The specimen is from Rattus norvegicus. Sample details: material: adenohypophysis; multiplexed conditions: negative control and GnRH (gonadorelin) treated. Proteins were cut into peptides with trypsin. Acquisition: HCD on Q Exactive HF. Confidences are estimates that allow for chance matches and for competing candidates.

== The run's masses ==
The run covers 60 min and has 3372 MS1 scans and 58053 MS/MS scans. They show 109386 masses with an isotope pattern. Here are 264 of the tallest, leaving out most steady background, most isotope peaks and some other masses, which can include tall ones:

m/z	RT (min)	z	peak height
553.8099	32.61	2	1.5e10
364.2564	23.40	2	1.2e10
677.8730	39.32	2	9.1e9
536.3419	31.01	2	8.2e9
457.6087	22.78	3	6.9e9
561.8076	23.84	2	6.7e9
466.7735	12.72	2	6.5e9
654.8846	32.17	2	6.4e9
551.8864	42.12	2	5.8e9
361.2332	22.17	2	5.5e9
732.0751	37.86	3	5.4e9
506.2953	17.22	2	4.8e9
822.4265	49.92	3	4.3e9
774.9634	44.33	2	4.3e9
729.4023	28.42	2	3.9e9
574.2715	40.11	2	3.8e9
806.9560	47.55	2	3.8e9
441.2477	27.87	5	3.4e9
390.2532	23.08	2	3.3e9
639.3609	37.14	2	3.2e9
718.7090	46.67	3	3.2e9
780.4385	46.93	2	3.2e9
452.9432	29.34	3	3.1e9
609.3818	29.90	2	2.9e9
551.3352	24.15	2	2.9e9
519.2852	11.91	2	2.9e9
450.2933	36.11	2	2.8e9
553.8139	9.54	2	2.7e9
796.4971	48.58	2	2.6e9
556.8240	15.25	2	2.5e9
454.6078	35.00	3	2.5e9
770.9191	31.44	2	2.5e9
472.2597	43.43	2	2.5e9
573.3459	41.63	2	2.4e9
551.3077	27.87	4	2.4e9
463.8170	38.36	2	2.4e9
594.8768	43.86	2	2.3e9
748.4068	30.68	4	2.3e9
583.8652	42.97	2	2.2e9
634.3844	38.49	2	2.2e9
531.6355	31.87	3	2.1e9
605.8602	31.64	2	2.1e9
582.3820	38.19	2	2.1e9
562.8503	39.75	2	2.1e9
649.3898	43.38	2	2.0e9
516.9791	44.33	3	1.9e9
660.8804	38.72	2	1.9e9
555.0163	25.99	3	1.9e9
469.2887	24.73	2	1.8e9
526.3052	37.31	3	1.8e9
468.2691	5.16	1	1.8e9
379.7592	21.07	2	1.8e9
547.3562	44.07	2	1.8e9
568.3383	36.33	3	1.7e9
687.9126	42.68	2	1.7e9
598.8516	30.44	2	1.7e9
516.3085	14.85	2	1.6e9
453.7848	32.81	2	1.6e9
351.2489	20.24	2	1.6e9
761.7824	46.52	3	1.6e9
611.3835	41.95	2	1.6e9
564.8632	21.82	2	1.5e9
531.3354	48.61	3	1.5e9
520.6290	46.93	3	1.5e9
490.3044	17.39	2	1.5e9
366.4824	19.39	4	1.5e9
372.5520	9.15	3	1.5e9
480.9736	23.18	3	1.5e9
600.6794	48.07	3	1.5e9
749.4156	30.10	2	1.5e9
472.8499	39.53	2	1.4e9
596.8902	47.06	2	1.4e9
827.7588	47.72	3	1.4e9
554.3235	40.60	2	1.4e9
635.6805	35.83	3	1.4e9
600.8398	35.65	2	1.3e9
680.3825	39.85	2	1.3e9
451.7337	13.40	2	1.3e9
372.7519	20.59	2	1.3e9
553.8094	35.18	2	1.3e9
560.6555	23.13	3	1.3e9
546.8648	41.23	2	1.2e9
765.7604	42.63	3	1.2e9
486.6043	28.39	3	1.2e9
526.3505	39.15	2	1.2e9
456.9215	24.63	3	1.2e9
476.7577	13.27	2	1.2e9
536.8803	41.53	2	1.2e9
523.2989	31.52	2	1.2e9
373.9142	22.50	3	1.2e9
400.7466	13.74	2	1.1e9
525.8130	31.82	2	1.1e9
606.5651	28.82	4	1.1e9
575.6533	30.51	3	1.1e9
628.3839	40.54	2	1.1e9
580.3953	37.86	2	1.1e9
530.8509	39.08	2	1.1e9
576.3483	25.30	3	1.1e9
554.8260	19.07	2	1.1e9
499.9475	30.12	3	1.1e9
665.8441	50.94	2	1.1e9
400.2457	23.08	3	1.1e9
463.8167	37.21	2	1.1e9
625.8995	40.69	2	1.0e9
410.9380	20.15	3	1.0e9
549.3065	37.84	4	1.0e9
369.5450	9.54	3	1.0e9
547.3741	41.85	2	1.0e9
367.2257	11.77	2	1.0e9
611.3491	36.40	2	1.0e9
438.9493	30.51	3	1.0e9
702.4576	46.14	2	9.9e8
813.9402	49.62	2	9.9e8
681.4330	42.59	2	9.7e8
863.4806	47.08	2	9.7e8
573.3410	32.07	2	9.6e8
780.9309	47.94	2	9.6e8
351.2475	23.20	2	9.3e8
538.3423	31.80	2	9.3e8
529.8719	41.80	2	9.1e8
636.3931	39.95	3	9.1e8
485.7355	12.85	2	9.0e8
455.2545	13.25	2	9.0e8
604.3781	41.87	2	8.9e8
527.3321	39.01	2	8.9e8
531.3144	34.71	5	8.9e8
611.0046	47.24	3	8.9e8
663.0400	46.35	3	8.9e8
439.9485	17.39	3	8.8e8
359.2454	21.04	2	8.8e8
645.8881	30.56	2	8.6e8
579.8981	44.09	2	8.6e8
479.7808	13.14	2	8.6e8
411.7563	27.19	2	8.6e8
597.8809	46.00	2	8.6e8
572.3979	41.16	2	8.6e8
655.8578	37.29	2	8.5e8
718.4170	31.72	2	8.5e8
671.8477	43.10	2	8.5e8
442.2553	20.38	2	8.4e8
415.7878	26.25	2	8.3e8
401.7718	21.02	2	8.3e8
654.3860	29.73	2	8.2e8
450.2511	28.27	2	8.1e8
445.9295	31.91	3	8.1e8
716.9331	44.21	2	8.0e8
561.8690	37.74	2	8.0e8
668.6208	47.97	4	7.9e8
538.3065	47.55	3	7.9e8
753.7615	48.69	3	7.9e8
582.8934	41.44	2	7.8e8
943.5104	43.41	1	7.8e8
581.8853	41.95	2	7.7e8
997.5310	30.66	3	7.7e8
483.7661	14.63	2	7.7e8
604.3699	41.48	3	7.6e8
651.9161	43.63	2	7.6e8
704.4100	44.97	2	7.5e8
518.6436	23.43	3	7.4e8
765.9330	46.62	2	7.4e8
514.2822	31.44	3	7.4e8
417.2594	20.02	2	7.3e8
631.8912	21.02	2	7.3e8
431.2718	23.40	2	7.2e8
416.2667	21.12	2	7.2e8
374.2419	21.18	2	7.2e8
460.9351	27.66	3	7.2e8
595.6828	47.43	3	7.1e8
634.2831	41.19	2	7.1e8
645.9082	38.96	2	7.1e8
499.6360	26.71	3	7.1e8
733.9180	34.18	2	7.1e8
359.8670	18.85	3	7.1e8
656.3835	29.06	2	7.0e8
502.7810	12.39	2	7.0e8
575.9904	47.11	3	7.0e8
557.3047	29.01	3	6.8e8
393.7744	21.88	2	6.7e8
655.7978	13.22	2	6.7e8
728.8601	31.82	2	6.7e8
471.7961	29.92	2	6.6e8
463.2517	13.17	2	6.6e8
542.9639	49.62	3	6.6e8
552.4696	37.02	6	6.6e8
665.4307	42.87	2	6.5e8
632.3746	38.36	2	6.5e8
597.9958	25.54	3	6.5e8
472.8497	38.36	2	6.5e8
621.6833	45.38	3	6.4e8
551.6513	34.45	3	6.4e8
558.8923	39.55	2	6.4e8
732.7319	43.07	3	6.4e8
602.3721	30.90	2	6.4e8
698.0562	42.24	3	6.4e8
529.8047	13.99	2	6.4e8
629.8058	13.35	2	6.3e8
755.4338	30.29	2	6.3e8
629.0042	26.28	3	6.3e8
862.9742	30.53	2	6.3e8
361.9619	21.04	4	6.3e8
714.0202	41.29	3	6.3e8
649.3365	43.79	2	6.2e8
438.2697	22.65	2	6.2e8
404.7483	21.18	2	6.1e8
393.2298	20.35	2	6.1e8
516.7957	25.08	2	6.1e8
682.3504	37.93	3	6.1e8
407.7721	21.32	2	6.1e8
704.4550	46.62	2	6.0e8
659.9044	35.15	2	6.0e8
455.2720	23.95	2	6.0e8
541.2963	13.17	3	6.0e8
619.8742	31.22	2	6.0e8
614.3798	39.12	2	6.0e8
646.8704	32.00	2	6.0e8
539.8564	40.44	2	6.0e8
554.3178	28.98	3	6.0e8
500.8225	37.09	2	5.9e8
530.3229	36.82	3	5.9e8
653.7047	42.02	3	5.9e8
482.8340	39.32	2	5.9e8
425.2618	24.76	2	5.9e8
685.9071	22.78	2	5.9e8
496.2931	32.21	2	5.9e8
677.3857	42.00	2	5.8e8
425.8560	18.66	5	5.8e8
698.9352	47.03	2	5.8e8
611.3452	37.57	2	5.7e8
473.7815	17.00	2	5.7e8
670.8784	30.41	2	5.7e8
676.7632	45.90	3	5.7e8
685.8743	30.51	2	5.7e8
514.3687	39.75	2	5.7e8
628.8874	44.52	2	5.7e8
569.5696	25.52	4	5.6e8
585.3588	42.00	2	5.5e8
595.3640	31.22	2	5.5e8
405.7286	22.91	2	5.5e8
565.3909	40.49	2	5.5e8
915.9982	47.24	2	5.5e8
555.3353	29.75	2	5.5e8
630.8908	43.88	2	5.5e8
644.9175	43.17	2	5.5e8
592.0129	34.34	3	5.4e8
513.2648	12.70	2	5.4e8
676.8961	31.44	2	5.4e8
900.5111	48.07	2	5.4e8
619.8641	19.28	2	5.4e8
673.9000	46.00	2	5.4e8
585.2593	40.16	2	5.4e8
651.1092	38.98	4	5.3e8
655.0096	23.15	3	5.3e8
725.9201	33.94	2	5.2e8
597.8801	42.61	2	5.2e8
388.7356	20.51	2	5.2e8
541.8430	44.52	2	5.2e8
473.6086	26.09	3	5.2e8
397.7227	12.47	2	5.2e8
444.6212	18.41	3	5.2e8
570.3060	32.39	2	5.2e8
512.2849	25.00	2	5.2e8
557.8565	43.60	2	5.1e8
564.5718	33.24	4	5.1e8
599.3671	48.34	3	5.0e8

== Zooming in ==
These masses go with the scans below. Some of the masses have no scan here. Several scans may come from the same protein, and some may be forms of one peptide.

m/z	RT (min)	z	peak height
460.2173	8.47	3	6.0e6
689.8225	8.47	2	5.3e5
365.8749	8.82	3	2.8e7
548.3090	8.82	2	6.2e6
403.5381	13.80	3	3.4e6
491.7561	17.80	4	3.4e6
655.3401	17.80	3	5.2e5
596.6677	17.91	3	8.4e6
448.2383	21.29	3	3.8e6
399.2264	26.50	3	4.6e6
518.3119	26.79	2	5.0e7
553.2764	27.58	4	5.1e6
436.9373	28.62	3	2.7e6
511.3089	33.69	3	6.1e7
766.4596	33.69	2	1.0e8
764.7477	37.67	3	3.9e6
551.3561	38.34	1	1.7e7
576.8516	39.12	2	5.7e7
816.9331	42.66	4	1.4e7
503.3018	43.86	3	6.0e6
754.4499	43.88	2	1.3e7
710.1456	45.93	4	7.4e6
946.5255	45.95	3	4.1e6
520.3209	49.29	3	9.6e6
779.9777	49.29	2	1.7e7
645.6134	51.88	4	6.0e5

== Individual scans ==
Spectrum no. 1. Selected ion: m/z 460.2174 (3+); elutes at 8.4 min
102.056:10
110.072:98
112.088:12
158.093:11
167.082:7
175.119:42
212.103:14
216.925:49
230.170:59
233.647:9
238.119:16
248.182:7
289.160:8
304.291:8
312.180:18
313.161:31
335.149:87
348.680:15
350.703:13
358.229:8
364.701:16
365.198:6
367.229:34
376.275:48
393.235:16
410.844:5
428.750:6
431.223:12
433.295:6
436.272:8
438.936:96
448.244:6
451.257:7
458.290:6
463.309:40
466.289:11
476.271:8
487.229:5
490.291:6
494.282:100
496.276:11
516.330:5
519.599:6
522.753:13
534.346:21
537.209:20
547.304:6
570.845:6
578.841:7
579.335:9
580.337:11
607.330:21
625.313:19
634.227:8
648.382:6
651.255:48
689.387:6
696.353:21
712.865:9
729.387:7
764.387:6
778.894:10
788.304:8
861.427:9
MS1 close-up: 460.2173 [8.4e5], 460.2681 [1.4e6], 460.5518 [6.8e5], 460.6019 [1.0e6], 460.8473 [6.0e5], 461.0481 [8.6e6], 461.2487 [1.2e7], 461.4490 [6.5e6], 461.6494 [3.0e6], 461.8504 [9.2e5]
Assignments:
| m/z | ion |
|---|---|
| 110.072 | imm H |
| 112.088 | imm R-NH3 |
| 158.093 | y1-NH3+ |
| 175.119 | y1+ |
| 230.170 | tag ion |
| 335.149 | y2+ |
| 364.701 | b4++ |
| 393.235 | b1+ |
| 466.289 | a2+ |
| 476.271 | b2-H2O+ |
| 494.282 | b2+ |
| 522.753 | b7++ |
| 537.209 | y4+ |
| 634.227 | y5-NH3+ |
| 651.255 | y5+ |
| 788.304 | y6+ |
Suggested sequence: (tmt)-YTPHNSDC(cam)R - 0.99
Source protein: Caspase recruitment domain-containing protein 19 (Card19, A0A0G2K7J6)

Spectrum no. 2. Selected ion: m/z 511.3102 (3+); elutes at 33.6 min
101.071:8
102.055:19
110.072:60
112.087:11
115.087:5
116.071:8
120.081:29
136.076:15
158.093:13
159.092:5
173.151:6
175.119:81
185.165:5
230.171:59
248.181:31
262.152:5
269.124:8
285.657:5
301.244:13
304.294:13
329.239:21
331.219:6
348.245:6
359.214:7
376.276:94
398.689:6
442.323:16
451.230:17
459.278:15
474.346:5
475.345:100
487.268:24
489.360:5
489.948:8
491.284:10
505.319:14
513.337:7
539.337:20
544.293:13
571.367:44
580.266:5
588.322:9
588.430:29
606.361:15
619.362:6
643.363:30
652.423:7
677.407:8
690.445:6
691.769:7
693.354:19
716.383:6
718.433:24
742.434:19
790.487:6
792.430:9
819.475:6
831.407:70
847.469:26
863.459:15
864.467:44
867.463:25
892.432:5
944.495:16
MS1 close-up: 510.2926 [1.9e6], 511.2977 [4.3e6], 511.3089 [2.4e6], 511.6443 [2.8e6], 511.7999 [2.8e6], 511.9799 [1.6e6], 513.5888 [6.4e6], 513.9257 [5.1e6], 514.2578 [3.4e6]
Assignments:
| m/z | ion |
|---|---|
| 101.071 | imm Q |
| 102.055 | imm E |
| 230.171 | tag ion |
| 331.219 | a1+ |
| 359.214 | b1+ |
| 376.276 | y1+ |
| 459.278 | a2+ |
| 475.345 | y2+ |
| 487.268 | b2+ |
| 588.322 | b3+ |
| 588.430 | y3+ |
| 716.383 | b4+ |
| 831.407 | b5+ |
| 944.495 | b6+ |
Suggested sequence: (tmt)-EQTQDLIVK(tmt) - 0.99
Source protein: Conserved oligomeric Golgi complex subunit 6 (Cog6, Q68FP9)

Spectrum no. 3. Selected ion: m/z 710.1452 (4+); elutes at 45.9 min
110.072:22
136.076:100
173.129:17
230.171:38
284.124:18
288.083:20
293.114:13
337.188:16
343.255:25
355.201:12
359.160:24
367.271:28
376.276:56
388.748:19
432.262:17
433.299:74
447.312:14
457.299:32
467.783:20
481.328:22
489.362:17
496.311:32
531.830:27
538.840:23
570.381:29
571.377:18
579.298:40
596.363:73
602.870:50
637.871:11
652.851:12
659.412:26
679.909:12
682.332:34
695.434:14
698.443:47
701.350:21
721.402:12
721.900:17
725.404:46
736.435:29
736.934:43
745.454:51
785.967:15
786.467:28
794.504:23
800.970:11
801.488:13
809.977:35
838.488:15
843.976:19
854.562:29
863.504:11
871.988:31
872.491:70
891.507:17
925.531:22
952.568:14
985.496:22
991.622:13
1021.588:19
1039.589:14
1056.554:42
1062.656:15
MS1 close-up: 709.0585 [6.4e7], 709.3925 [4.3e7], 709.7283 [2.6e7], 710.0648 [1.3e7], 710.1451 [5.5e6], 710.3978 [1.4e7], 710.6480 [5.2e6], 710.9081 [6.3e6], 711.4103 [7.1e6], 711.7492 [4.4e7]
Assignments:
| m/z | ion |
|---|---|
| 136.076 | imm Y |
| 230.171 | tag ion |
| 288.083 | internal-N(deam)GD |
| 367.271 | y2++ |
| 376.276 | y1+ |
| 457.299 | b2+ |
| 481.328 | y4++ |
| 538.840 | y5++ |
| 570.381 | b3+ |
| 602.870 | y6++ |
| 659.412 | y7++ |
| 698.443 | b4+ |
| 736.934 | y9-NH3++ |
| 745.454 | y9++ |
| 800.970 | y10-H2O++ |
| 809.977 | y10++ |
| 891.507 | y11++ |
| 1056.554 | b8+ |
Suggested sequence: (tmt)-VQLQN(deam)GDAYEATIQDIDK(tmt)K(tmt) - 0.90
Source protein: Serine protease HTRA3 (Htra3, D3ZA76)

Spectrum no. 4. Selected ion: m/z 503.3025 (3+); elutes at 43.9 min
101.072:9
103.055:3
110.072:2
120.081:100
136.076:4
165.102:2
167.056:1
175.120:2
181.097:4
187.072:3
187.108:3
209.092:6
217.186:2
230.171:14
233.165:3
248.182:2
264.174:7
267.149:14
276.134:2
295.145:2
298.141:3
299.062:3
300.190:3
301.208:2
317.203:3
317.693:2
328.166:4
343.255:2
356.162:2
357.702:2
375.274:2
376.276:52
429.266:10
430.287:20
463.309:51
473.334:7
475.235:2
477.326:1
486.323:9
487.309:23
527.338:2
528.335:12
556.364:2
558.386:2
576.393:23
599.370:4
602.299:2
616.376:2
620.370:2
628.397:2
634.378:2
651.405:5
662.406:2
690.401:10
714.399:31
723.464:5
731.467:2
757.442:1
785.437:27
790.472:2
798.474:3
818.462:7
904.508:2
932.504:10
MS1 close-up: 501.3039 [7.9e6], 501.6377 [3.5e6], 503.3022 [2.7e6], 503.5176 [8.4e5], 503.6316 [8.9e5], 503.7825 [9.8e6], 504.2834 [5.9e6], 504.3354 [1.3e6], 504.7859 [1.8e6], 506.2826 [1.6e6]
Assignments:
| m/z | ion |
|---|---|
| 101.072 | imm Q |
| 120.081 | imm F |
| 187.072 | internal-AD |
| 230.171 | tag ion |
| 301.208 | b1+ |
| 376.276 | y1+ |
| 429.266 | b2+ |
| 463.309 | y2+ |
| 528.335 | b3+ |
| 558.386 | y3-H2O+ |
| 576.393 | y3+ |
| 599.370 | b4+ |
| 714.399 | b5+ |
| 723.464 | y4+ |
| 757.442 | a6+ |
| 785.437 | b6+ |
| 904.508 | a7+ |
| 932.504 | b7+ |
Suggested sequence: (tmt)-AQVADAFLSK(tmt) - 0.99
Source protein: Conserved oligomeric Golgi complex subunit 6 (Cog6, Q68FP9)

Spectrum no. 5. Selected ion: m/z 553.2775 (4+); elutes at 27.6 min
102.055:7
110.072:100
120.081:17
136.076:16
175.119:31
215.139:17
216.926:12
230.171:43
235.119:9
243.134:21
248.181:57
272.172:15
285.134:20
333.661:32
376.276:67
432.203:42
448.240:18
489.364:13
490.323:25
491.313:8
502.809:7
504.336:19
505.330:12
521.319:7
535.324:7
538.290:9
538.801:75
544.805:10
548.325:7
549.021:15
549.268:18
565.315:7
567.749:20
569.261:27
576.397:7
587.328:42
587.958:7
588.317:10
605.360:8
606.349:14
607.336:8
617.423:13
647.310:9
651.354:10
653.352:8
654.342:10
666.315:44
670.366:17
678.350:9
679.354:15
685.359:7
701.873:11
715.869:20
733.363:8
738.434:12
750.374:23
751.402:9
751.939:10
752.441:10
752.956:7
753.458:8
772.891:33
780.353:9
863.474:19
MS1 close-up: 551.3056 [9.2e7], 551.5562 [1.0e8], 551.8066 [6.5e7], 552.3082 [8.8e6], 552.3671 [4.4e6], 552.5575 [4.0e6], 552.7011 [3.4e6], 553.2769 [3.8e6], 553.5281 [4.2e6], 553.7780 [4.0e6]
Assignments:
| m/z | ion |
|---|---|
| 110.072 | imm H |
| 120.081 | imm F |
| 175.119 | y1+ |
| 230.171 | tag ion |
| 235.119 | internal-PH |
| 272.172 | y2+ |
| 285.134 | y4++ |
| 333.661 | y5++ |
| 432.203 | y3+ |
| 490.323 | b2+ |
| 538.801 | b7++ |
| 549.021 | precursor-NH3++++ |
| 549.268 | precursor-NH3++++ 13C |
| 567.749 | y9++ |
| 569.261 | y4+ |
| 587.328 | b8++ |
| 666.315 | y5+ |
| 715.869 | b10++ |
| 772.891 | b11++ |
| 780.353 | y6+ |
Suggested sequence: (tmt)-FLISDRDPPC(cam)NPHC(cam)PR - 0.99
Source protein: SPARC-related modular calcium binding protein 1 (Smoc1, Q6IE50)

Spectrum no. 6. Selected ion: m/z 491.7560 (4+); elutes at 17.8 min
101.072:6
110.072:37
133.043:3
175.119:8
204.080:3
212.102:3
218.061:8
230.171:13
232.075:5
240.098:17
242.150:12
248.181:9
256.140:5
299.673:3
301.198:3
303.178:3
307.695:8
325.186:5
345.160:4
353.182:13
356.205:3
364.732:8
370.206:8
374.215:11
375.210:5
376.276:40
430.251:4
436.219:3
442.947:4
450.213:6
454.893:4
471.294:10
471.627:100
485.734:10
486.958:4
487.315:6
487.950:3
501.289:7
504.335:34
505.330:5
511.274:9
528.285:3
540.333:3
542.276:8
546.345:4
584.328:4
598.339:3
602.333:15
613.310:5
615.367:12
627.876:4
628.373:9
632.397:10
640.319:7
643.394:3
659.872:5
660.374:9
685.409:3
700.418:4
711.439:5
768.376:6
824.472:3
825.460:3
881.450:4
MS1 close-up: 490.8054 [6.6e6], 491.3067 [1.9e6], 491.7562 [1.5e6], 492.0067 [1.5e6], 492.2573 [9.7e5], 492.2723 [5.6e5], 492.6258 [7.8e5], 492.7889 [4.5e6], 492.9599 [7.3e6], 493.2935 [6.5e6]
Assignments:
| m/z | ion |
|---|---|
| 101.072 | imm Q |
| 110.072 | imm H |
| 133.043 | imm C(cam) |
| 175.119 | y1+ |
| 230.171 | tag ion |
| 256.140 | y4++ |
| 303.178 | y2+ |
| 345.160 | internal-C(cam)AL |
| 356.205 | y3-H2O+ |
| 370.206 | b5++ |
| 374.215 | y3+ |
| 430.251 | b2+ |
| 450.213 | b6++ |
| 454.893 | y11+++ |
| 485.734 | b7++ |
| 501.289 | b3+ |
| 511.274 | y4+ |
| 542.276 | b8++ |
| 584.328 | b4-H2O+ |
| 602.333 | b4+ |
| 613.310 | y10++ |
| 640.319 | y5+ |
| 768.376 | y6+ |
| 881.450 | y7+ |
Suggested sequence: (tmt)-EAATHC(cam)ALLQEHAQR - 0.99
Source protein: SZT2 subunit of KICSTOR complex (Szt2, D3ZUQ8)

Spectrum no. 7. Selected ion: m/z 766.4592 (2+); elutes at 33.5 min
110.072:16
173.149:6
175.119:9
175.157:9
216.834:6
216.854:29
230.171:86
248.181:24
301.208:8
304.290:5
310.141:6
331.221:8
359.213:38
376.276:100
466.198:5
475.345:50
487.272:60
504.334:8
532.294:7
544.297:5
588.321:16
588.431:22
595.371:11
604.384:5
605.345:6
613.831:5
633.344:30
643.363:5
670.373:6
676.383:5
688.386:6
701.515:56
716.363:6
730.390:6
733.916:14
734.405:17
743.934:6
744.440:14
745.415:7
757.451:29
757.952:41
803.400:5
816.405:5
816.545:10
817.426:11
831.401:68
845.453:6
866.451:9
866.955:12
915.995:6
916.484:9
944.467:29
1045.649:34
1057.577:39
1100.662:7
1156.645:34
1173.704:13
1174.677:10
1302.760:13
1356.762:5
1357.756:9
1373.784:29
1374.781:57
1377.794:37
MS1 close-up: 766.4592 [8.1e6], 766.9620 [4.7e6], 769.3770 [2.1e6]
The same neutral mass as scan 2, in a different charge state and at about the same time. Shared peaks include that scan's b1+, b2+, b3+, b5+, y1+, y2+ and y3+.
Assignments:
| m/z | ion |
|---|---|
| 230.171 | tag ion |
| 331.221 | a1+ |
| 359.213 | b1+ |
| 376.276 | y1+ |
| 475.345 | y2+ |
| 487.272 | b2+ |
| 588.321 | b3+ |
| 588.431 | y3+ |
| 701.515 | y4+ |
| 757.451 | precursor-H2O++ |
| 757.952 | precursor-NH3++ |
| 816.545 | y5+ |
| 831.401 | b5+ |
| 1045.649 | y7+ |
| 1057.577 | b7+ |
| 1156.645 | b8+ |
| 1173.704 | y8+ |
Suggested sequence: (tmt)-EQTQDLIVK(tmt) - 0.99
Source protein: Conserved oligomeric Golgi complex subunit 6 (Cog6, Q68FP9)

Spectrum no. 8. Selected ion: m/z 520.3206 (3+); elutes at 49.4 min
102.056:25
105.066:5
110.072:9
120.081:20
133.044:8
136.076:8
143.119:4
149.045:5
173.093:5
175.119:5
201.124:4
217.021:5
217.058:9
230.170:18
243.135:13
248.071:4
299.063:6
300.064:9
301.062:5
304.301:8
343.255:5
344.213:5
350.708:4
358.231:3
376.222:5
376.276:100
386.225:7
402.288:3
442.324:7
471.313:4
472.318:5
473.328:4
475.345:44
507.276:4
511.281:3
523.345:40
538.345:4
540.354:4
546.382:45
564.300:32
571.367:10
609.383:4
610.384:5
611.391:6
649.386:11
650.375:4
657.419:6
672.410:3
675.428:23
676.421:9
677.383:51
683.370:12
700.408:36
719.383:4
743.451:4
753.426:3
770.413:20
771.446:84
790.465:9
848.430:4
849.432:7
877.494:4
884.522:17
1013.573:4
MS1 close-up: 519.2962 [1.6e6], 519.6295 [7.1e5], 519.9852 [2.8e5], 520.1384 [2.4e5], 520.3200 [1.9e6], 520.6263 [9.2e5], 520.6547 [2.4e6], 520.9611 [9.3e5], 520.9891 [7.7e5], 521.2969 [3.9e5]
Assignments:
| m/z | ion |
|---|---|
| 102.056 | imm E |
| 230.170 | tag ion |
| 243.135 | internal-LE |
| 343.255 | b1+ |
| 376.276 | y1+ |
| 442.324 | b2+ |
| 475.345 | y2+ |
| 546.382 | y3+ |
| 571.367 | b3+ |
| 657.419 | y4-H2O+ |
| 672.410 | a4+ |
| 675.428 | y4+ |
| 700.408 | b4+ |
| 743.451 | a5+ |
| 771.446 | b5+ |
| 884.522 | b6+ |
| 1013.573 | b7+ |
Suggested sequence: (tmt)-IVEEALEAVK(tmt) - 0.99
Source protein: Catenin alpha-2 (Ctnna2, A0ABK0LFY4)
Probably mixed in: (tmt)-NYGLLSC(cam)FK(tmt), 3+, precursor 520.62. Ions: b2+ 507.276, y2+ 523.345, b3+ 564.300, b4+ 677.383, y4+ 770.413, b5+ 790.465, b6+ 877.494

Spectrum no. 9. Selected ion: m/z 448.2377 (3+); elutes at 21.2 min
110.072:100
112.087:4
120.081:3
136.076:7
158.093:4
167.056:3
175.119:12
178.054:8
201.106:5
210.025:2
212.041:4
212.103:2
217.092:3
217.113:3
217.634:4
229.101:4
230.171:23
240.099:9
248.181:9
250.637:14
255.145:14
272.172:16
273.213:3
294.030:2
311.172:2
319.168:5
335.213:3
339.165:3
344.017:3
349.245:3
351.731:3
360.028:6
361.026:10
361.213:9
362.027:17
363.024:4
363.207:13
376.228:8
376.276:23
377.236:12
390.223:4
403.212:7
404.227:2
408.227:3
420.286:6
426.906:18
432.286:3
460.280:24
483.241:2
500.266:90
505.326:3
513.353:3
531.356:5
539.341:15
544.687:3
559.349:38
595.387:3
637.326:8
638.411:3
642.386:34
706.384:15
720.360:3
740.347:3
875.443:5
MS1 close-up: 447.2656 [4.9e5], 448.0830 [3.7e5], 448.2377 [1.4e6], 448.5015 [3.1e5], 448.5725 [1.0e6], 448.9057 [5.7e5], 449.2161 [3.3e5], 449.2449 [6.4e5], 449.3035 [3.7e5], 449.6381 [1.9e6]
Assignments:
| m/z | ion |
|---|---|
| 110.072 | imm H |
| 112.087 | imm R-NH3 |
| 158.093 | y1-NH3+ |
| 175.119 | y1+ |
| 201.106 | internal-PM-CO |
| 229.101 | internal-PM |
| 230.171 | tag ion |
| 250.637 | y4++ |
| 255.145 | y2-NH3+ |
| 272.172 | y2+ |
| 319.168 | y5++ |
| 361.213 | b1+ |
| 403.212 | y3+ |
| 426.906 | precursor-CH4SO+++ |
| 432.286 | a2+ |
| 460.280 | b2+ |
| 483.241 | y4-NH3+ |
| 500.266 | y4+ |
| 531.356 | a3+ |
| 559.349 | b3+ |
| 637.326 | y5+ |
| 642.386 | b4-CH4SO+ |
| 706.384 | b4+ |
| 720.360 | y6-CH4SO+ |
Suggested sequence: (tmt)-MVVM(ox)HPMPR - 0.99
Source protein: Multifunctional protein CAD (Cad, A0A8I5ZMM2)

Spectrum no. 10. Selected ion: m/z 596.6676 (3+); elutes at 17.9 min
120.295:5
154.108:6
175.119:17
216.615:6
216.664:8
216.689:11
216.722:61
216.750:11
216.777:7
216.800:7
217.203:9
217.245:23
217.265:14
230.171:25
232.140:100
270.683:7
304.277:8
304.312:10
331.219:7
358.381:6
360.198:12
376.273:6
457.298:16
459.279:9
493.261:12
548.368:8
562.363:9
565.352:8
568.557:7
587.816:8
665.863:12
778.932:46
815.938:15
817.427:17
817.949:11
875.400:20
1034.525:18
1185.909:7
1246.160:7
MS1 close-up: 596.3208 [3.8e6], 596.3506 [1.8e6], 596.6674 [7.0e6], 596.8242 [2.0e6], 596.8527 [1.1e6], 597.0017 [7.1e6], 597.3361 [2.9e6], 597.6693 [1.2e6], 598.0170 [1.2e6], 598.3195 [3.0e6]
Assignments:
| m/z | ion |
|---|---|
| 175.119 | y1+ |
| 230.171 | tag ion |
| 232.140 | y2+ |
| 331.219 | b1+ |
| 457.298 | b4++ |
| 459.279 | b2+ |
| 562.363 | b6++ |
| 778.932 | b10++ |
| 875.400 | y8+ |
Suggested sequence: (tmt)-TQPK(tmt)PIC(cam)ASDGR - 0.85 / other - 0.15
Source protein: SPARC-related modular calcium binding protein 1 (Smoc1, Q6IE50)

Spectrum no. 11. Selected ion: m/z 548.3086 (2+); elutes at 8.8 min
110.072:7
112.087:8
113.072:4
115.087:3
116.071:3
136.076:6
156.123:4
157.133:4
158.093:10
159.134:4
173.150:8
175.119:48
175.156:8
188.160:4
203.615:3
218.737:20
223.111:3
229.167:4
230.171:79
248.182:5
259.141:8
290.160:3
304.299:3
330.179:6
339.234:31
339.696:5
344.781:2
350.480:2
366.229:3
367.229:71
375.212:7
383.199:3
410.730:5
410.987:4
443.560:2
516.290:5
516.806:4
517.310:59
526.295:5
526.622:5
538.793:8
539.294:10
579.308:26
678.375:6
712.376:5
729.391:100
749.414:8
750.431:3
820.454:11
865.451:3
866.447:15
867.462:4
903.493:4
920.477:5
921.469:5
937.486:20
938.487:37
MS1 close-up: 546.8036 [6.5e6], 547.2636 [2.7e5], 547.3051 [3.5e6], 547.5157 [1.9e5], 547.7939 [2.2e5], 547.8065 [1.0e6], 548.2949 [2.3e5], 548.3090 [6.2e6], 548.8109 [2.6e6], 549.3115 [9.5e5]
Assignments:
| m/z | ion |
|---|---|
| 110.072 | imm H |
| 112.087 | imm R-NH3 |
| 158.093 | y1-NH3+ |
| 175.119 | y1+ |
| 230.171 | tag ion |
| 259.141 | y2-NH3+ |
| 330.179 | y3-NH3+ |
| 339.234 | a1+ |
| 339.696 | b4++ |
| 367.229 | b1+ |
| 375.212 | b5++ |
| 410.730 | b6++ |
| 517.310 | y5+ |
| 579.308 | b3+ |
| 678.375 | b4+ |
| 729.391 | y7+ |
| 749.414 | b5+ |
| 820.454 | b6+ |
| 903.493 | b7-H2O+ |
Suggested sequence: (tmt)-HPDVAATR - 0.95
Source protein: Catenin alpha-2 (Ctnna2, A0ABK0LFY4)

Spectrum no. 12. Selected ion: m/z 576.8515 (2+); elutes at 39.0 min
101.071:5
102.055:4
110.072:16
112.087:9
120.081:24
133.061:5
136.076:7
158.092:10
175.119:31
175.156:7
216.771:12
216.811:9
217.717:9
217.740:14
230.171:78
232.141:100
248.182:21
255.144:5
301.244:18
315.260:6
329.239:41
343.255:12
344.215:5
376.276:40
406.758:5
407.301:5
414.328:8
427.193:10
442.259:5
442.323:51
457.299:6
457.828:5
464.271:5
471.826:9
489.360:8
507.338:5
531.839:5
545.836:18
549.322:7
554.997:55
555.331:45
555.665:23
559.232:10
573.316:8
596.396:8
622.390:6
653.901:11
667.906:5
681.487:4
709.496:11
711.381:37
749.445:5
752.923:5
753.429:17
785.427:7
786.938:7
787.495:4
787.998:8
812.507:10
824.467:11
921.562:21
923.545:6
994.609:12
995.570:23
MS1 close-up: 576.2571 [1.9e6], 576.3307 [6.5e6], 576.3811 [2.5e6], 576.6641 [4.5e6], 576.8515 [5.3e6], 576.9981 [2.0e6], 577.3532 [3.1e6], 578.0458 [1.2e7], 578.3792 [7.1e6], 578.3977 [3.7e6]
Assignments:
| m/z | ion |
|---|---|
| 112.087 | imm R-NH3 |
| 158.092 | y1-NH3+ |
| 175.119 | y1+ |
| 230.171 | tag ion |
| 232.141 | y2+ |
| 301.244 | a1+ |
| 329.239 | b1+ |
| 414.328 | a2+ |
| 427.193 | y4-NH3+ |
| 442.323 | b2+ |
| 596.396 | b4+ |
| 711.381 | y7+ |
| 824.467 | y8+ |
| 921.562 | b7+ |
Suggested sequence: (tmt)-VIPGLPDGR - 0.95
Source protein: Multifunctional protein CAD (Cad, A0A8I5ZMM2)

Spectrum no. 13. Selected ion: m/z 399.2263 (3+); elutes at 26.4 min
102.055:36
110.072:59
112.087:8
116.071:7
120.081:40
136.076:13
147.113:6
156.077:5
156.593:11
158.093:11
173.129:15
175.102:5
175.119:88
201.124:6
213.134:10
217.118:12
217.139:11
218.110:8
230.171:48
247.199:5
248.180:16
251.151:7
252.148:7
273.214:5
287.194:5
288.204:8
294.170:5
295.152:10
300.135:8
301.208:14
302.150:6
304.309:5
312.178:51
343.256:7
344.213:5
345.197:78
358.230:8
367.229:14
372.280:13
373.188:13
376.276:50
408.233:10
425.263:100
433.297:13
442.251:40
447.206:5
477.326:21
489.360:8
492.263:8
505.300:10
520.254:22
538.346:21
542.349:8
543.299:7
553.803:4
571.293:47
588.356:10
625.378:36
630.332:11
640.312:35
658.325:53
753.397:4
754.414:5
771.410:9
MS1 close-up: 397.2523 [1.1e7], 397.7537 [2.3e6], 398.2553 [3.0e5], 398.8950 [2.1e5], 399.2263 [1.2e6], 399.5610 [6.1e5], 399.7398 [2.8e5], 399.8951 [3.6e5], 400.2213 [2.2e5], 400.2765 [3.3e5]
Assignments:
| m/z | ion |
|---|---|
| 102.055 | imm E |
| 110.072 | imm H |
| 112.087 | imm R-NH3 |
| 156.593 | y2++ |
| 158.093 | y1-NH3+ |
| 173.129 | internal-SI-CO |
| 175.119 | y1+ |
| 201.124 | internal-SI |
| 213.134 | y3++ |
| 230.171 | tag ion |
| 251.151 | internal-LH |
| 252.148 | y6+++ |
| 294.170 | y2-H2O+ |
| 295.152 | y2-NH3+ |
| 312.178 | y2+ |
| 345.197 | b1+ |
| 408.233 | y3-NH3+ |
| 425.263 | y3+ |
| 442.251 | b2+ |
| 538.346 | y4+ |
| 543.299 | a3+ |
| 571.293 | b3+ |
| 625.378 | y5+ |
| 630.332 | a4+ |
| 640.312 | b4-H2O+ |
| 658.325 | b4+ |
| 753.397 | b5-H2O+ |
| 754.414 | y6+ |
| 771.410 | b5+ |
Suggested sequence: (tmt)-DPESILHR - 0.99
Source protein: Conserved oligomeric Golgi complex subunit 6 (Cog6, Q68FP9)

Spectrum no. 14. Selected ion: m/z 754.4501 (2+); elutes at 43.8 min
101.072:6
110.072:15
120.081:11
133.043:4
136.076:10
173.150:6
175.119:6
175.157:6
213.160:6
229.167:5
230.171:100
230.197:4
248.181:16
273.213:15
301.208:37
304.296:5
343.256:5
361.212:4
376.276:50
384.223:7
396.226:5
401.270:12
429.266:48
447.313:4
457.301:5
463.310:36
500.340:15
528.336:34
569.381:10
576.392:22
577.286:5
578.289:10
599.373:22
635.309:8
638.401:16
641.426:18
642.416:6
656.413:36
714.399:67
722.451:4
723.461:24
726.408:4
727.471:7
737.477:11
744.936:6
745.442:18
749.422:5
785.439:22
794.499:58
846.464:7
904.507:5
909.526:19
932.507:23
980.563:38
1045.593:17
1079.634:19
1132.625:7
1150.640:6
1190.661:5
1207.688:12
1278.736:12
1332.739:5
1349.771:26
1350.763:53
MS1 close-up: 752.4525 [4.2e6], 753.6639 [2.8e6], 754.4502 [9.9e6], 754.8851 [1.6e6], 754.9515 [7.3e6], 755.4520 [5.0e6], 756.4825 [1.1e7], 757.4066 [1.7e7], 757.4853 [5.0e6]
Same neutral mass as scan 4, at another charge and at about the same time. Recurring here: that scan's b4+, b5+, b6+, b7+, y1+, y2+, y3+ and y4+.
Assignments:
| m/z | ion |
|---|---|
| 101.072 | imm Q |
| 120.081 | imm F |
| 230.171 | tag ion |
| 273.213 | a1+ |
| 301.208 | b1+ |
| 376.276 | y1+ |
| 401.270 | a2+ |
| 429.266 | b2+ |
| 463.310 | y2+ |
| 500.340 | a3+ |
| 528.336 | b3+ |
| 576.392 | y3+ |
| 599.373 | b4+ |
| 714.399 | b5+ |
| 723.461 | y4+ |
| 745.442 | precursor-H2O++ |
| 785.439 | b6+ |
| 794.499 | y5+ |
| 904.507 | a7+ |
| 909.526 | y6+ |
| 932.507 | b7+ |
| 980.563 | y7+ |
| 1045.593 | b8+ |
| 1079.634 | y8+ |
| 1132.625 | b9+ |
| 1190.661 | y9-NH3+ |
| 1207.688 | y9+ |
Suggested sequence: (tmt)-AQVADAFLSK(tmt) - 0.99
Source protein: Conserved oligomeric Golgi complex subunit 6 (Cog6, Q68FP9)

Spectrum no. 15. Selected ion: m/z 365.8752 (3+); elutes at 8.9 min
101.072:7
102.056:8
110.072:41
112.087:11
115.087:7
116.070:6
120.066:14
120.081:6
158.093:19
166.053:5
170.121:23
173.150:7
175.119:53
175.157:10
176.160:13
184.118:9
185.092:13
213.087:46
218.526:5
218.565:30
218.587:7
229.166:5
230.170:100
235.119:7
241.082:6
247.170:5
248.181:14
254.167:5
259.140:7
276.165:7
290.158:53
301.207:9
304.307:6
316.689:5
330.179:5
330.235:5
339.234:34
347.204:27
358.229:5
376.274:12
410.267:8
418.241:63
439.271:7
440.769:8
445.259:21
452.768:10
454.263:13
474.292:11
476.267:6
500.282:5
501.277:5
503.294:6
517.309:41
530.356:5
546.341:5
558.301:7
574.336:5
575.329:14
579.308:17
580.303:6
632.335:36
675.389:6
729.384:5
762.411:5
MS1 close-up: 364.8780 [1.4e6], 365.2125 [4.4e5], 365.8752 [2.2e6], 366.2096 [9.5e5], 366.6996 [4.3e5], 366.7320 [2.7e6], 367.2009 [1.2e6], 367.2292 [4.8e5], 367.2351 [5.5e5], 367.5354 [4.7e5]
Same neutral mass as scan 11, at another charge and at about the same time. Shared peaks include scan 11's b3+, y1+, y5+ and y7+.
Assignments:
| m/z | ion |
|---|---|
| 110.072 | imm H |
| 112.087 | imm R-NH3 |
| 158.093 | y1-NH3+ |
| 175.119 | y1+ |
| 184.118 | b1++ |
| 185.092 | internal-PD-CO |
| 213.087 | internal-PD |
| 230.170 | tag ion |
| 259.140 | y2-NH3+ |
| 276.165 | y2+ |
| 290.158 | b3++ |
| 330.179 | y3-NH3+ |
| 339.234 | a1+ |
| 347.204 | y3+ |
| 418.241 | y4+ |
| 500.282 | y5-NH3+ |
| 517.309 | y5+ |
| 579.308 | b3+ |
| 632.335 | y6+ |
| 729.384 | y7+ |
Suggested sequence: (tmt)-HPDVAATR - 0.99
Source protein: Catenin alpha-2 (Ctnna2, A0ABK0LFY4)

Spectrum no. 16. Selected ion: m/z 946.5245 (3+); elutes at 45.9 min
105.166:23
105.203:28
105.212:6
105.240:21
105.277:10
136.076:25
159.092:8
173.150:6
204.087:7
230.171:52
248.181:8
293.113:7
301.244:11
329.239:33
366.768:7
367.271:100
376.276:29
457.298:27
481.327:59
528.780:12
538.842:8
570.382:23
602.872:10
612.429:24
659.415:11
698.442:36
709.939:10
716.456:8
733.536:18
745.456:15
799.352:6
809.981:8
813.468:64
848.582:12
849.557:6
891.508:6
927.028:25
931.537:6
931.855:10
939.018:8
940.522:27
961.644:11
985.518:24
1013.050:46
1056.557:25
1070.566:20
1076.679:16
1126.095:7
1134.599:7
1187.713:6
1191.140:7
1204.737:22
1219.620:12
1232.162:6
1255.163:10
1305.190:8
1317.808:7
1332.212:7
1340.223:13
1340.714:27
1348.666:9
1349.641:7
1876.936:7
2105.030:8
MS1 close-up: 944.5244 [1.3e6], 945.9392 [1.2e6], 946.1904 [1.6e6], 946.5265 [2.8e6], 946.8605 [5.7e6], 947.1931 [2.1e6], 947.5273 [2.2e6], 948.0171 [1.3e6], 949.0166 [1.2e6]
The same neutral mass as scan 3, at another charge and at about the same time. The peaks in common include that scan's y2++, y4++, y5++, y6++, y7++, y9++, y10++ and y11++.
Assignments:
| m/z | ion |
|---|---|
| 136.076 | imm Y |
| 230.171 | tag ion |
| 293.113 | internal-YE |
| 301.244 | a1+ |
| 329.239 | b1+ |
| 367.271 | y2++ |
| 376.276 | y1+ |
| 457.298 | b2+ |
| 481.327 | y4++ |
| 538.842 | y5++ |
| 570.382 | b3+ |
| 602.872 | y6++ |
| 659.415 | y7++ |
| 698.442 | b4+ |
| 709.939 | y8++ |
| 733.536 | y2+ |
| 745.456 | y9++ |
| 809.981 | y10++ |
| 813.468 | b5+ |
| 891.508 | y11++ |
| 927.028 | y12++ |
| 940.522 | precursor-H2O+++ |
| 961.644 | y4+ |
| 985.518 | b7+ |
| 1013.050 | y14++ |
| 1056.557 | b8+ |
| 1070.566 | y15++ |
| 1076.679 | y5+ |
| 1126.095 | y16-NH3++ |
| 1134.599 | y16++ |
| 1187.713 | y6-NH3+ |
| 1191.140 | y17++ |
| 1204.737 | y6+ |
| 1219.620 | b9+ |
| 1255.163 | y18++ |
| 1317.808 | y7+ |
| 1348.666 | b10+ |
| 1876.936 | b15+ |
| 2105.030 | b17+ |
Suggested sequence: (tmt)-VQLQN(deam)GDAYEATIQDIDK(tmt)K(tmt) - 0.99
Source protein: Serine protease HTRA3 (Htra3, D3ZA76)

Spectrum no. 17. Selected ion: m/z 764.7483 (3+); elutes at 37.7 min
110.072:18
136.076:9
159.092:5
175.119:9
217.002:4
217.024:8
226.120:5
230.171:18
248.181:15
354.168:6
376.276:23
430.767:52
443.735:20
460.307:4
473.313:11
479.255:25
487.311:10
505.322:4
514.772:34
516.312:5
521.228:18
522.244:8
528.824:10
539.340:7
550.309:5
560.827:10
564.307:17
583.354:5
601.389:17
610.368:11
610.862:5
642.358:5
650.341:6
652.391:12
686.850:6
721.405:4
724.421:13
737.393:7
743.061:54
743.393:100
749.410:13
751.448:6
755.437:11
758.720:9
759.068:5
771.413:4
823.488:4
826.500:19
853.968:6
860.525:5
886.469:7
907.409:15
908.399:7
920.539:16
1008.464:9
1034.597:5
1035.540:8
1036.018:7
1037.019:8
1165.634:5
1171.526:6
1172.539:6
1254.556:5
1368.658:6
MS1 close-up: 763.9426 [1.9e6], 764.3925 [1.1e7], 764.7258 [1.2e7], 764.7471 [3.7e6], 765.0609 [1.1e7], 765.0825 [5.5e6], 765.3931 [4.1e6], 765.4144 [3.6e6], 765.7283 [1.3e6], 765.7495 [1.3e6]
Assignments:
| m/z | ion |
|---|---|
| 110.072 | imm H |
| 136.076 | imm Y |
| 230.171 | tag ion |
| 376.276 | y1+ |
| 443.735 | b6++ |
| 479.255 | b7++ |
| 514.772 | b8++ |
| 539.340 | y2+ |
| 564.307 | b9++ |
| 650.341 | b4+ |
| 686.850 | b11++ |
| 721.405 | a5+ |
| 724.421 | y4+ |
| 749.410 | b5+ |
| 759.068 | precursor-NH3+++ |
| 823.488 | y5+ |
| 886.469 | b6+ |
| 920.539 | y6+ |
| 1034.597 | y7+ |
| 1165.634 | y8+ |
Suggested sequence: (tmt)-AYGEVHAAVMNPVNAYK(tmt) - 0.99
Source protein: Conserved oligomeric Golgi complex subunit 6 (Cog6, Q68FP9)
Probably mixed in: (tmt)-K(tmt)GTDIM(ox)YTGTLDC(cam)WR, 3+, precursor 764.39. Ions: y1+ 175.119, y3+ 521.228, b4+ 860.525, y7+ 907.409, y8+ 1008.464, y9+ 1171.526

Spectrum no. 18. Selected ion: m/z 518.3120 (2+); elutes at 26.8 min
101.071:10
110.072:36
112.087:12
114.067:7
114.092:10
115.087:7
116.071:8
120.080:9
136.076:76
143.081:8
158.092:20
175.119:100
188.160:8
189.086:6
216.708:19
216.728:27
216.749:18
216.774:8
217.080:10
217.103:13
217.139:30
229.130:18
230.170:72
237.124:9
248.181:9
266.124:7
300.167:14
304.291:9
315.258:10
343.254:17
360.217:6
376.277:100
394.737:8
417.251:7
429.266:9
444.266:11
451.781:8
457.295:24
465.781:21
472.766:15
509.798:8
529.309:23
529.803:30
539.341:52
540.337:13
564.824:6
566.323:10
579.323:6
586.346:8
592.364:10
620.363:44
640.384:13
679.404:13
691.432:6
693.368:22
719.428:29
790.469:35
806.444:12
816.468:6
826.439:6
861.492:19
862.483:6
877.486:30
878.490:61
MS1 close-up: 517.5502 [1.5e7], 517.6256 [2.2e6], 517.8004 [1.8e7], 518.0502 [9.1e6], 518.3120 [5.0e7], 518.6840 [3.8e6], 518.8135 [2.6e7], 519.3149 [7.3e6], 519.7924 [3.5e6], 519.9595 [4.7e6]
Assignments:
| m/z | ion |
|---|---|
| 112.087 | imm R-NH3 |
| 136.076 | imm Y |
| 158.092 | y1-NH3+ |
| 175.119 | y1+ |
| 229.130 | y2-NH3+ |
| 230.170 | tag ion |
| 300.167 | y3-NH3+ |
| 315.258 | a1+ |
| 343.254 | b1+ |
| 457.295 | b2+ |
| 509.798 | precursor-NH3++ |
| 579.323 | y5+ |
| 592.364 | a3+ |
| 620.363 | b3+ |
| 691.432 | a4+ |
| 693.368 | y6+ |
| 719.428 | b4+ |
| 790.469 | b5+ |
| 861.492 | b6+ |
Suggested sequence: (tmt)-LNYVAAR - 0.95
Source protein: Catenin alpha-2 (Ctnna2, A0ABK0LFY4)

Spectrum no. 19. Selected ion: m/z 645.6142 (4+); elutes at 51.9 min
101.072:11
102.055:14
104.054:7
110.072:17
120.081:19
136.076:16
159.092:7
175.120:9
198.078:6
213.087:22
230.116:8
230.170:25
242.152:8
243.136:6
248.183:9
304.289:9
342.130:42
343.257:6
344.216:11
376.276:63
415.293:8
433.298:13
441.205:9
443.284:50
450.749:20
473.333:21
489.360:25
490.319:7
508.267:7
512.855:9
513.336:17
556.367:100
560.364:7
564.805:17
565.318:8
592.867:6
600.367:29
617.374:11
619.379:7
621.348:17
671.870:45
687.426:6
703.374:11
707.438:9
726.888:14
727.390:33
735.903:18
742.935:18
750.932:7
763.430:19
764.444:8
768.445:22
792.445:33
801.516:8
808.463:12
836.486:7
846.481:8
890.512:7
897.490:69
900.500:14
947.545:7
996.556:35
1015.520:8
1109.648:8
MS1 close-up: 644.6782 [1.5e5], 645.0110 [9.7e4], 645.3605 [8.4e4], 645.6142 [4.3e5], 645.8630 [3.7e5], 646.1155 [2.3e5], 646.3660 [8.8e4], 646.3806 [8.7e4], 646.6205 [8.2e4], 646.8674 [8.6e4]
Assignments:
| m/z | ion |
|---|---|
| 101.072 | imm Q |
| 102.055 | imm E |
| 110.072 | imm H |
| 136.076 | imm Y |
| 213.087 | internal-PD |
| 230.116 | internal-QT |
| 230.170 | tag ion |
| 242.152 | internal-LQ |
| 342.130 | internal-PDE |
| 344.216 | b1+ |
| 376.276 | y1+ |
| 415.293 | a2+ |
| 443.284 | b2+ |
| 450.749 | y5++ |
| 508.267 | y6++ |
| 513.336 | y2+ |
| 556.367 | b3+ |
| 564.805 | y7++ |
| 600.367 | y3+ |
| 621.348 | y8++ |
| 671.870 | y9++ |
| 726.888 | y10-H2O++ |
| 727.390 | y10-NH3++ |
| 735.903 | y10++ |
| 763.430 | y4+ |
| 768.445 | b5+ |
| 792.445 | y11++ |
| 897.490 | b6+ |
| 900.500 | y5+ |
| 996.556 | b7+ |
| 1015.520 | y6+ |
| 1109.648 | b8+ |
Suggested sequence: (tmt)-NVIPDEVLQTLLDHYSHK(tmt) - 0.99
Source protein: Zinc finger protein 148 (Znf148, Q62806)

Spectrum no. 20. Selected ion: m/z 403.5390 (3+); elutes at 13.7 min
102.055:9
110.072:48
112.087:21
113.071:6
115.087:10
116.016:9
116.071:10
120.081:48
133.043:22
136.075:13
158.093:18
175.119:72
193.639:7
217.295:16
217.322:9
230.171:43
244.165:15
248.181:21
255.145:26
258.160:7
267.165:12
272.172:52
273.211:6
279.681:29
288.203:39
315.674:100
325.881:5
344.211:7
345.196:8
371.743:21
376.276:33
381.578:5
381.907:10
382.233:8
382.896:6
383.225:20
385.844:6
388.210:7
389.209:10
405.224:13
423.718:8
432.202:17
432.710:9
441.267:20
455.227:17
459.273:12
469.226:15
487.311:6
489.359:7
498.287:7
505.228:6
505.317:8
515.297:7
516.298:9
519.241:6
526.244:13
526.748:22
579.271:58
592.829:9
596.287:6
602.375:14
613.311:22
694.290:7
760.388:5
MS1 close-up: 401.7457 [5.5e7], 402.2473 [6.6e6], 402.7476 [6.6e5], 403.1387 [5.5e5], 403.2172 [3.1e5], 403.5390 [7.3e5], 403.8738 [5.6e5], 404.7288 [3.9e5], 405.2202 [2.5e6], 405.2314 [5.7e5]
Assignments:
| m/z | ion |
|---|---|
| 102.055 | imm E |
| 112.087 | imm R-NH3 |
| 120.081 | imm F |
| 133.043 | imm C(cam) |
| 158.093 | y1-NH3+ |
| 175.119 | y1+ |
| 193.639 | b1++ |
| 230.171 | tag ion |
| 255.145 | y2-NH3+ |
| 258.160 | b2++ |
| 272.172 | y2+ |
| 315.674 | b3++ |
| 389.209 | b4++ |
| 432.202 | y3+ |
| 469.226 | b5++ |
| 498.287 | b2-NH3+ |
| 579.271 | y4+ |
| 613.311 | b3-NH3+ |
| 760.388 | b4-NH3+ |
Suggested sequence: (tmt)-REDFC(cam)PR - 0.99
Source protein: Nonsense-mediated mRNA decay factor SMG9 (Smg9, Q5PQS6)

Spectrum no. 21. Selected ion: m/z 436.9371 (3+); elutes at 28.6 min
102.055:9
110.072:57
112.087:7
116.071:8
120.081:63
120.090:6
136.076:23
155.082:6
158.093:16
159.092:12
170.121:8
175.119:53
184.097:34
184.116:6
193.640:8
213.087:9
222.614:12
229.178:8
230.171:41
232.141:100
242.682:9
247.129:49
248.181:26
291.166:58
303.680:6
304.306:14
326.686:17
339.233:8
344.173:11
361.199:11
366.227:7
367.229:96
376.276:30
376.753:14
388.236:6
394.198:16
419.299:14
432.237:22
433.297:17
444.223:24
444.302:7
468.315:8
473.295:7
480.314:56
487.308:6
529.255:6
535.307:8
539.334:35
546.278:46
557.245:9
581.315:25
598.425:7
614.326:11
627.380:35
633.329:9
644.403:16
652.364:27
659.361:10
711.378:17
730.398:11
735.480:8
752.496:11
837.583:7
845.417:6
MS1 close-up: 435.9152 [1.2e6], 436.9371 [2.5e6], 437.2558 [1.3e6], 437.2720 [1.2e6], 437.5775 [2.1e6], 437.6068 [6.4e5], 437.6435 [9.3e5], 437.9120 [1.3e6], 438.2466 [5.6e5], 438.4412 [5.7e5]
Against scan 12, this peptide measures about 156.10 Da heavier. Recurring here: scan 12's y1+, y2+ and y7+. Moved by the same mass: scan 12's b2+ to 598.425 (b3+ here), b4+ to 752.496 (b5+ here).
Assignments:
| m/z | ion |
|---|---|
| 112.087 | imm R-NH3 |
| 158.093 | y1-NH3+ |
| 175.119 | y1+ |
| 193.640 | b1++ |
| 222.614 | y4++ |
| 230.171 | tag ion |
| 232.141 | y2+ |
| 339.233 | b4-H2O++ |
| 376.753 | b5++ |
| 433.297 | b6++ |
| 444.223 | y4+ |
| 468.315 | b2-NH3+ |
| 539.334 | b8++ |
| 598.425 | b3+ |
| 614.326 | y6+ |
| 711.378 | y7+ |
| 752.496 | b5+ |
Suggested sequence: (tmt)-RVIPGLPDGR - 0.99
Source protein: Multifunctional protein CAD (Cad, A0A8I5ZMM2)
Probably mixed in: (tmt)-HVDALNAWR, 3+, precursor 437.58. Ions: y2+ 361.199, y3+ 432.237, y4+ 546.278, b4+ 652.364, y5+ 659.361, y6+ 730.398

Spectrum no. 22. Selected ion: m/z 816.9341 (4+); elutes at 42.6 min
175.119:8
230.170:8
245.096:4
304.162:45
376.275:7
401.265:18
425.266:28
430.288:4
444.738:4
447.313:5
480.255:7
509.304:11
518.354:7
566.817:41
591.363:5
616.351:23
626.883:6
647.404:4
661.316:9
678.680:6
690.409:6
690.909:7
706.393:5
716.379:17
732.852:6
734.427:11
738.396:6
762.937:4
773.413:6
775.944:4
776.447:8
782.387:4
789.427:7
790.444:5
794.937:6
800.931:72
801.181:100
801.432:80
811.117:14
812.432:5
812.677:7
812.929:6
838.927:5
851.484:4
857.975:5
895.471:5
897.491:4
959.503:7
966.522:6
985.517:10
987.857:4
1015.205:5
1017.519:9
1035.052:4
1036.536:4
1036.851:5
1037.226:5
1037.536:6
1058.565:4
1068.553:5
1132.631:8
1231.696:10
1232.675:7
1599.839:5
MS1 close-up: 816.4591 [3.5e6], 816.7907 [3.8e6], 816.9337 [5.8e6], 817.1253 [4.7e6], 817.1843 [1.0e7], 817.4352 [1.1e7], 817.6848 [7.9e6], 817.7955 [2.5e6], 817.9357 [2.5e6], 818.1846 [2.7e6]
Assignments:
| m/z | ion |
|---|---|
| 175.119 | y1+ |
| 230.170 | tag ion |
| 304.162 | y2+ |
| 401.265 | b3++ |
| 509.304 | b5++ |
| 566.817 | b6++ |
| 616.351 | b7++ |
| 661.316 | y5+ |
| 678.680 | y15+++ |
| 732.852 | y10++ |
| 738.396 | b9++ |
| 782.387 | y11++ |
| 794.937 | b10++ |
| 800.931 | precursor-CH4SO++++ |
| 801.181 | precursor-CH4SO++++ 13C |
| 801.432 | precursor-CH4SO++++ 13C2 |
| 812.432 | precursor-H2O++++ |
| 812.677 | precursor-NH3++++ |
| 812.929 | precursor-NH3++++ 13C |
| 838.927 | y12++ |
| 851.484 | b11++ |
| 895.471 | y13++ |
| 985.517 | y15-CH4SO++ |
| 987.857 | b20+++ |
| 1017.519 | y15++ |
| 1132.631 | b6+ |
| 1231.696 | b7+ |
Suggested sequence: (tmt)-VK(tmt)DTDDVPM(ox)ILVGNK(tmt)C(cam)DLEDER - 0.99
Source protein: Ras-related protein Rap-1b (Rap1b, Q62636)

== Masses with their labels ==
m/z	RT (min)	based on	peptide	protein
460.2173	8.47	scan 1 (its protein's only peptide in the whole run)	(tmt)-YTPHNSDC(cam)R	Card19 (rests on one peptide)
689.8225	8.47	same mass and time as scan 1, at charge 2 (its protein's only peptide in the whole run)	(tmt)-YTPHNSDC(cam)R	Card19 (rests on one peptide)
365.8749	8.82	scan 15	(tmt)-HPDVAATR	Ctnna2
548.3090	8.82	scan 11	(tmt)-HPDVAATR	Ctnna2
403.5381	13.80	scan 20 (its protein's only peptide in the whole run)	(tmt)-REDFC(cam)PR	Smg9 (rests on one peptide)
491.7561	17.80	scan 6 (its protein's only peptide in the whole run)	(tmt)-EAATHC(cam)ALLQEHAQR	Szt2 (rests on one peptide)
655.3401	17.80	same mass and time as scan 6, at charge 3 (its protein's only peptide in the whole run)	(tmt)-EAATHC(cam)ALLQEHAQR	Szt2 (rests on one peptide)
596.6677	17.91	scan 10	(tmt)-TQPK(tmt)PIC(cam)ASDGR	Smoc1
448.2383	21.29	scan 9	(tmt)-MVVM(ox)HPMPR	Cad
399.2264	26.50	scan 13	(tmt)-DPESILHR	Cog6
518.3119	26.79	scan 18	(tmt)-LNYVAAR	Ctnna2
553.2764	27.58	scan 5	(tmt)-FLISDRDPPC(cam)NPHC(cam)PR	Smoc1
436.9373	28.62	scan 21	(tmt)-RVIPGLPDGR	Cad
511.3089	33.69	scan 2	(tmt)-EQTQDLIVK(tmt)	Cog6
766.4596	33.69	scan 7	(tmt)-EQTQDLIVK(tmt)	Cog6
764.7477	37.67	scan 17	(tmt)-AYGEVHAAVMNPVNAYK(tmt)	Cog6
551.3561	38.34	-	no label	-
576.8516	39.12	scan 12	(tmt)-VIPGLPDGR	Cad
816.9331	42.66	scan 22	(tmt)-VK(tmt)DTDDVPM(ox)ILVGNK(tmt)C(cam)DLEDER	Rap1b
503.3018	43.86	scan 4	(tmt)-AQVADAFLSK(tmt)	Cog6
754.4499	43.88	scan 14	(tmt)-AQVADAFLSK(tmt)	Cog6
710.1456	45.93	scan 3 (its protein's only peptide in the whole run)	(tmt)-VQLQN(deam)GDAYEATIQDIDK(tmt)K(tmt)	Htra3 (rests on one peptide)
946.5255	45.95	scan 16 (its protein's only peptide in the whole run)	(tmt)-VQLQN(deam)GDAYEATIQDIDK(tmt)K(tmt)	Htra3 (rests on one peptide)
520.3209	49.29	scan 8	(tmt)-IVEEALEAVK(tmt)	Ctnna2
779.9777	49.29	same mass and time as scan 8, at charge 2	(tmt)-IVEEALEAVK(tmt)	Ctnna2
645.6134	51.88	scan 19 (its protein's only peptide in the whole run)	(tmt)-NVIPDEVLQTLLDHYSHK(tmt)	Znf148 (rests on one peptide)

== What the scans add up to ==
- Scans 2, 4, 7, 13, 14 and 17: 4 peptides of Conserved oligomeric Golgi complex subunit 6 (Cog6, Q68FP9). These scans cover residues 127-135, 150-159 and 623-647 of its 657 residues.
- Scans 5 and 10: 2 peptides of SPARC-related modular calcium binding protein 1 (Smoc1, Q6IE50). These scans cover residues 33-60 of its 452 residues.
- Scans 8, 11, 15 and 18: 3 peptides of Catenin alpha-2 (Ctnna2, A0ABK0LFY4). These scans cover residues 168-177, 199-205 and 243-250 of its 966 residues.
- Scans 9, 12 and 21: 3 peptides of Multifunctional protein CAD (Cad, A0A8I5ZMM2). These scans cover residues 1918-1927 and 2275-2283 of its 2321 residues.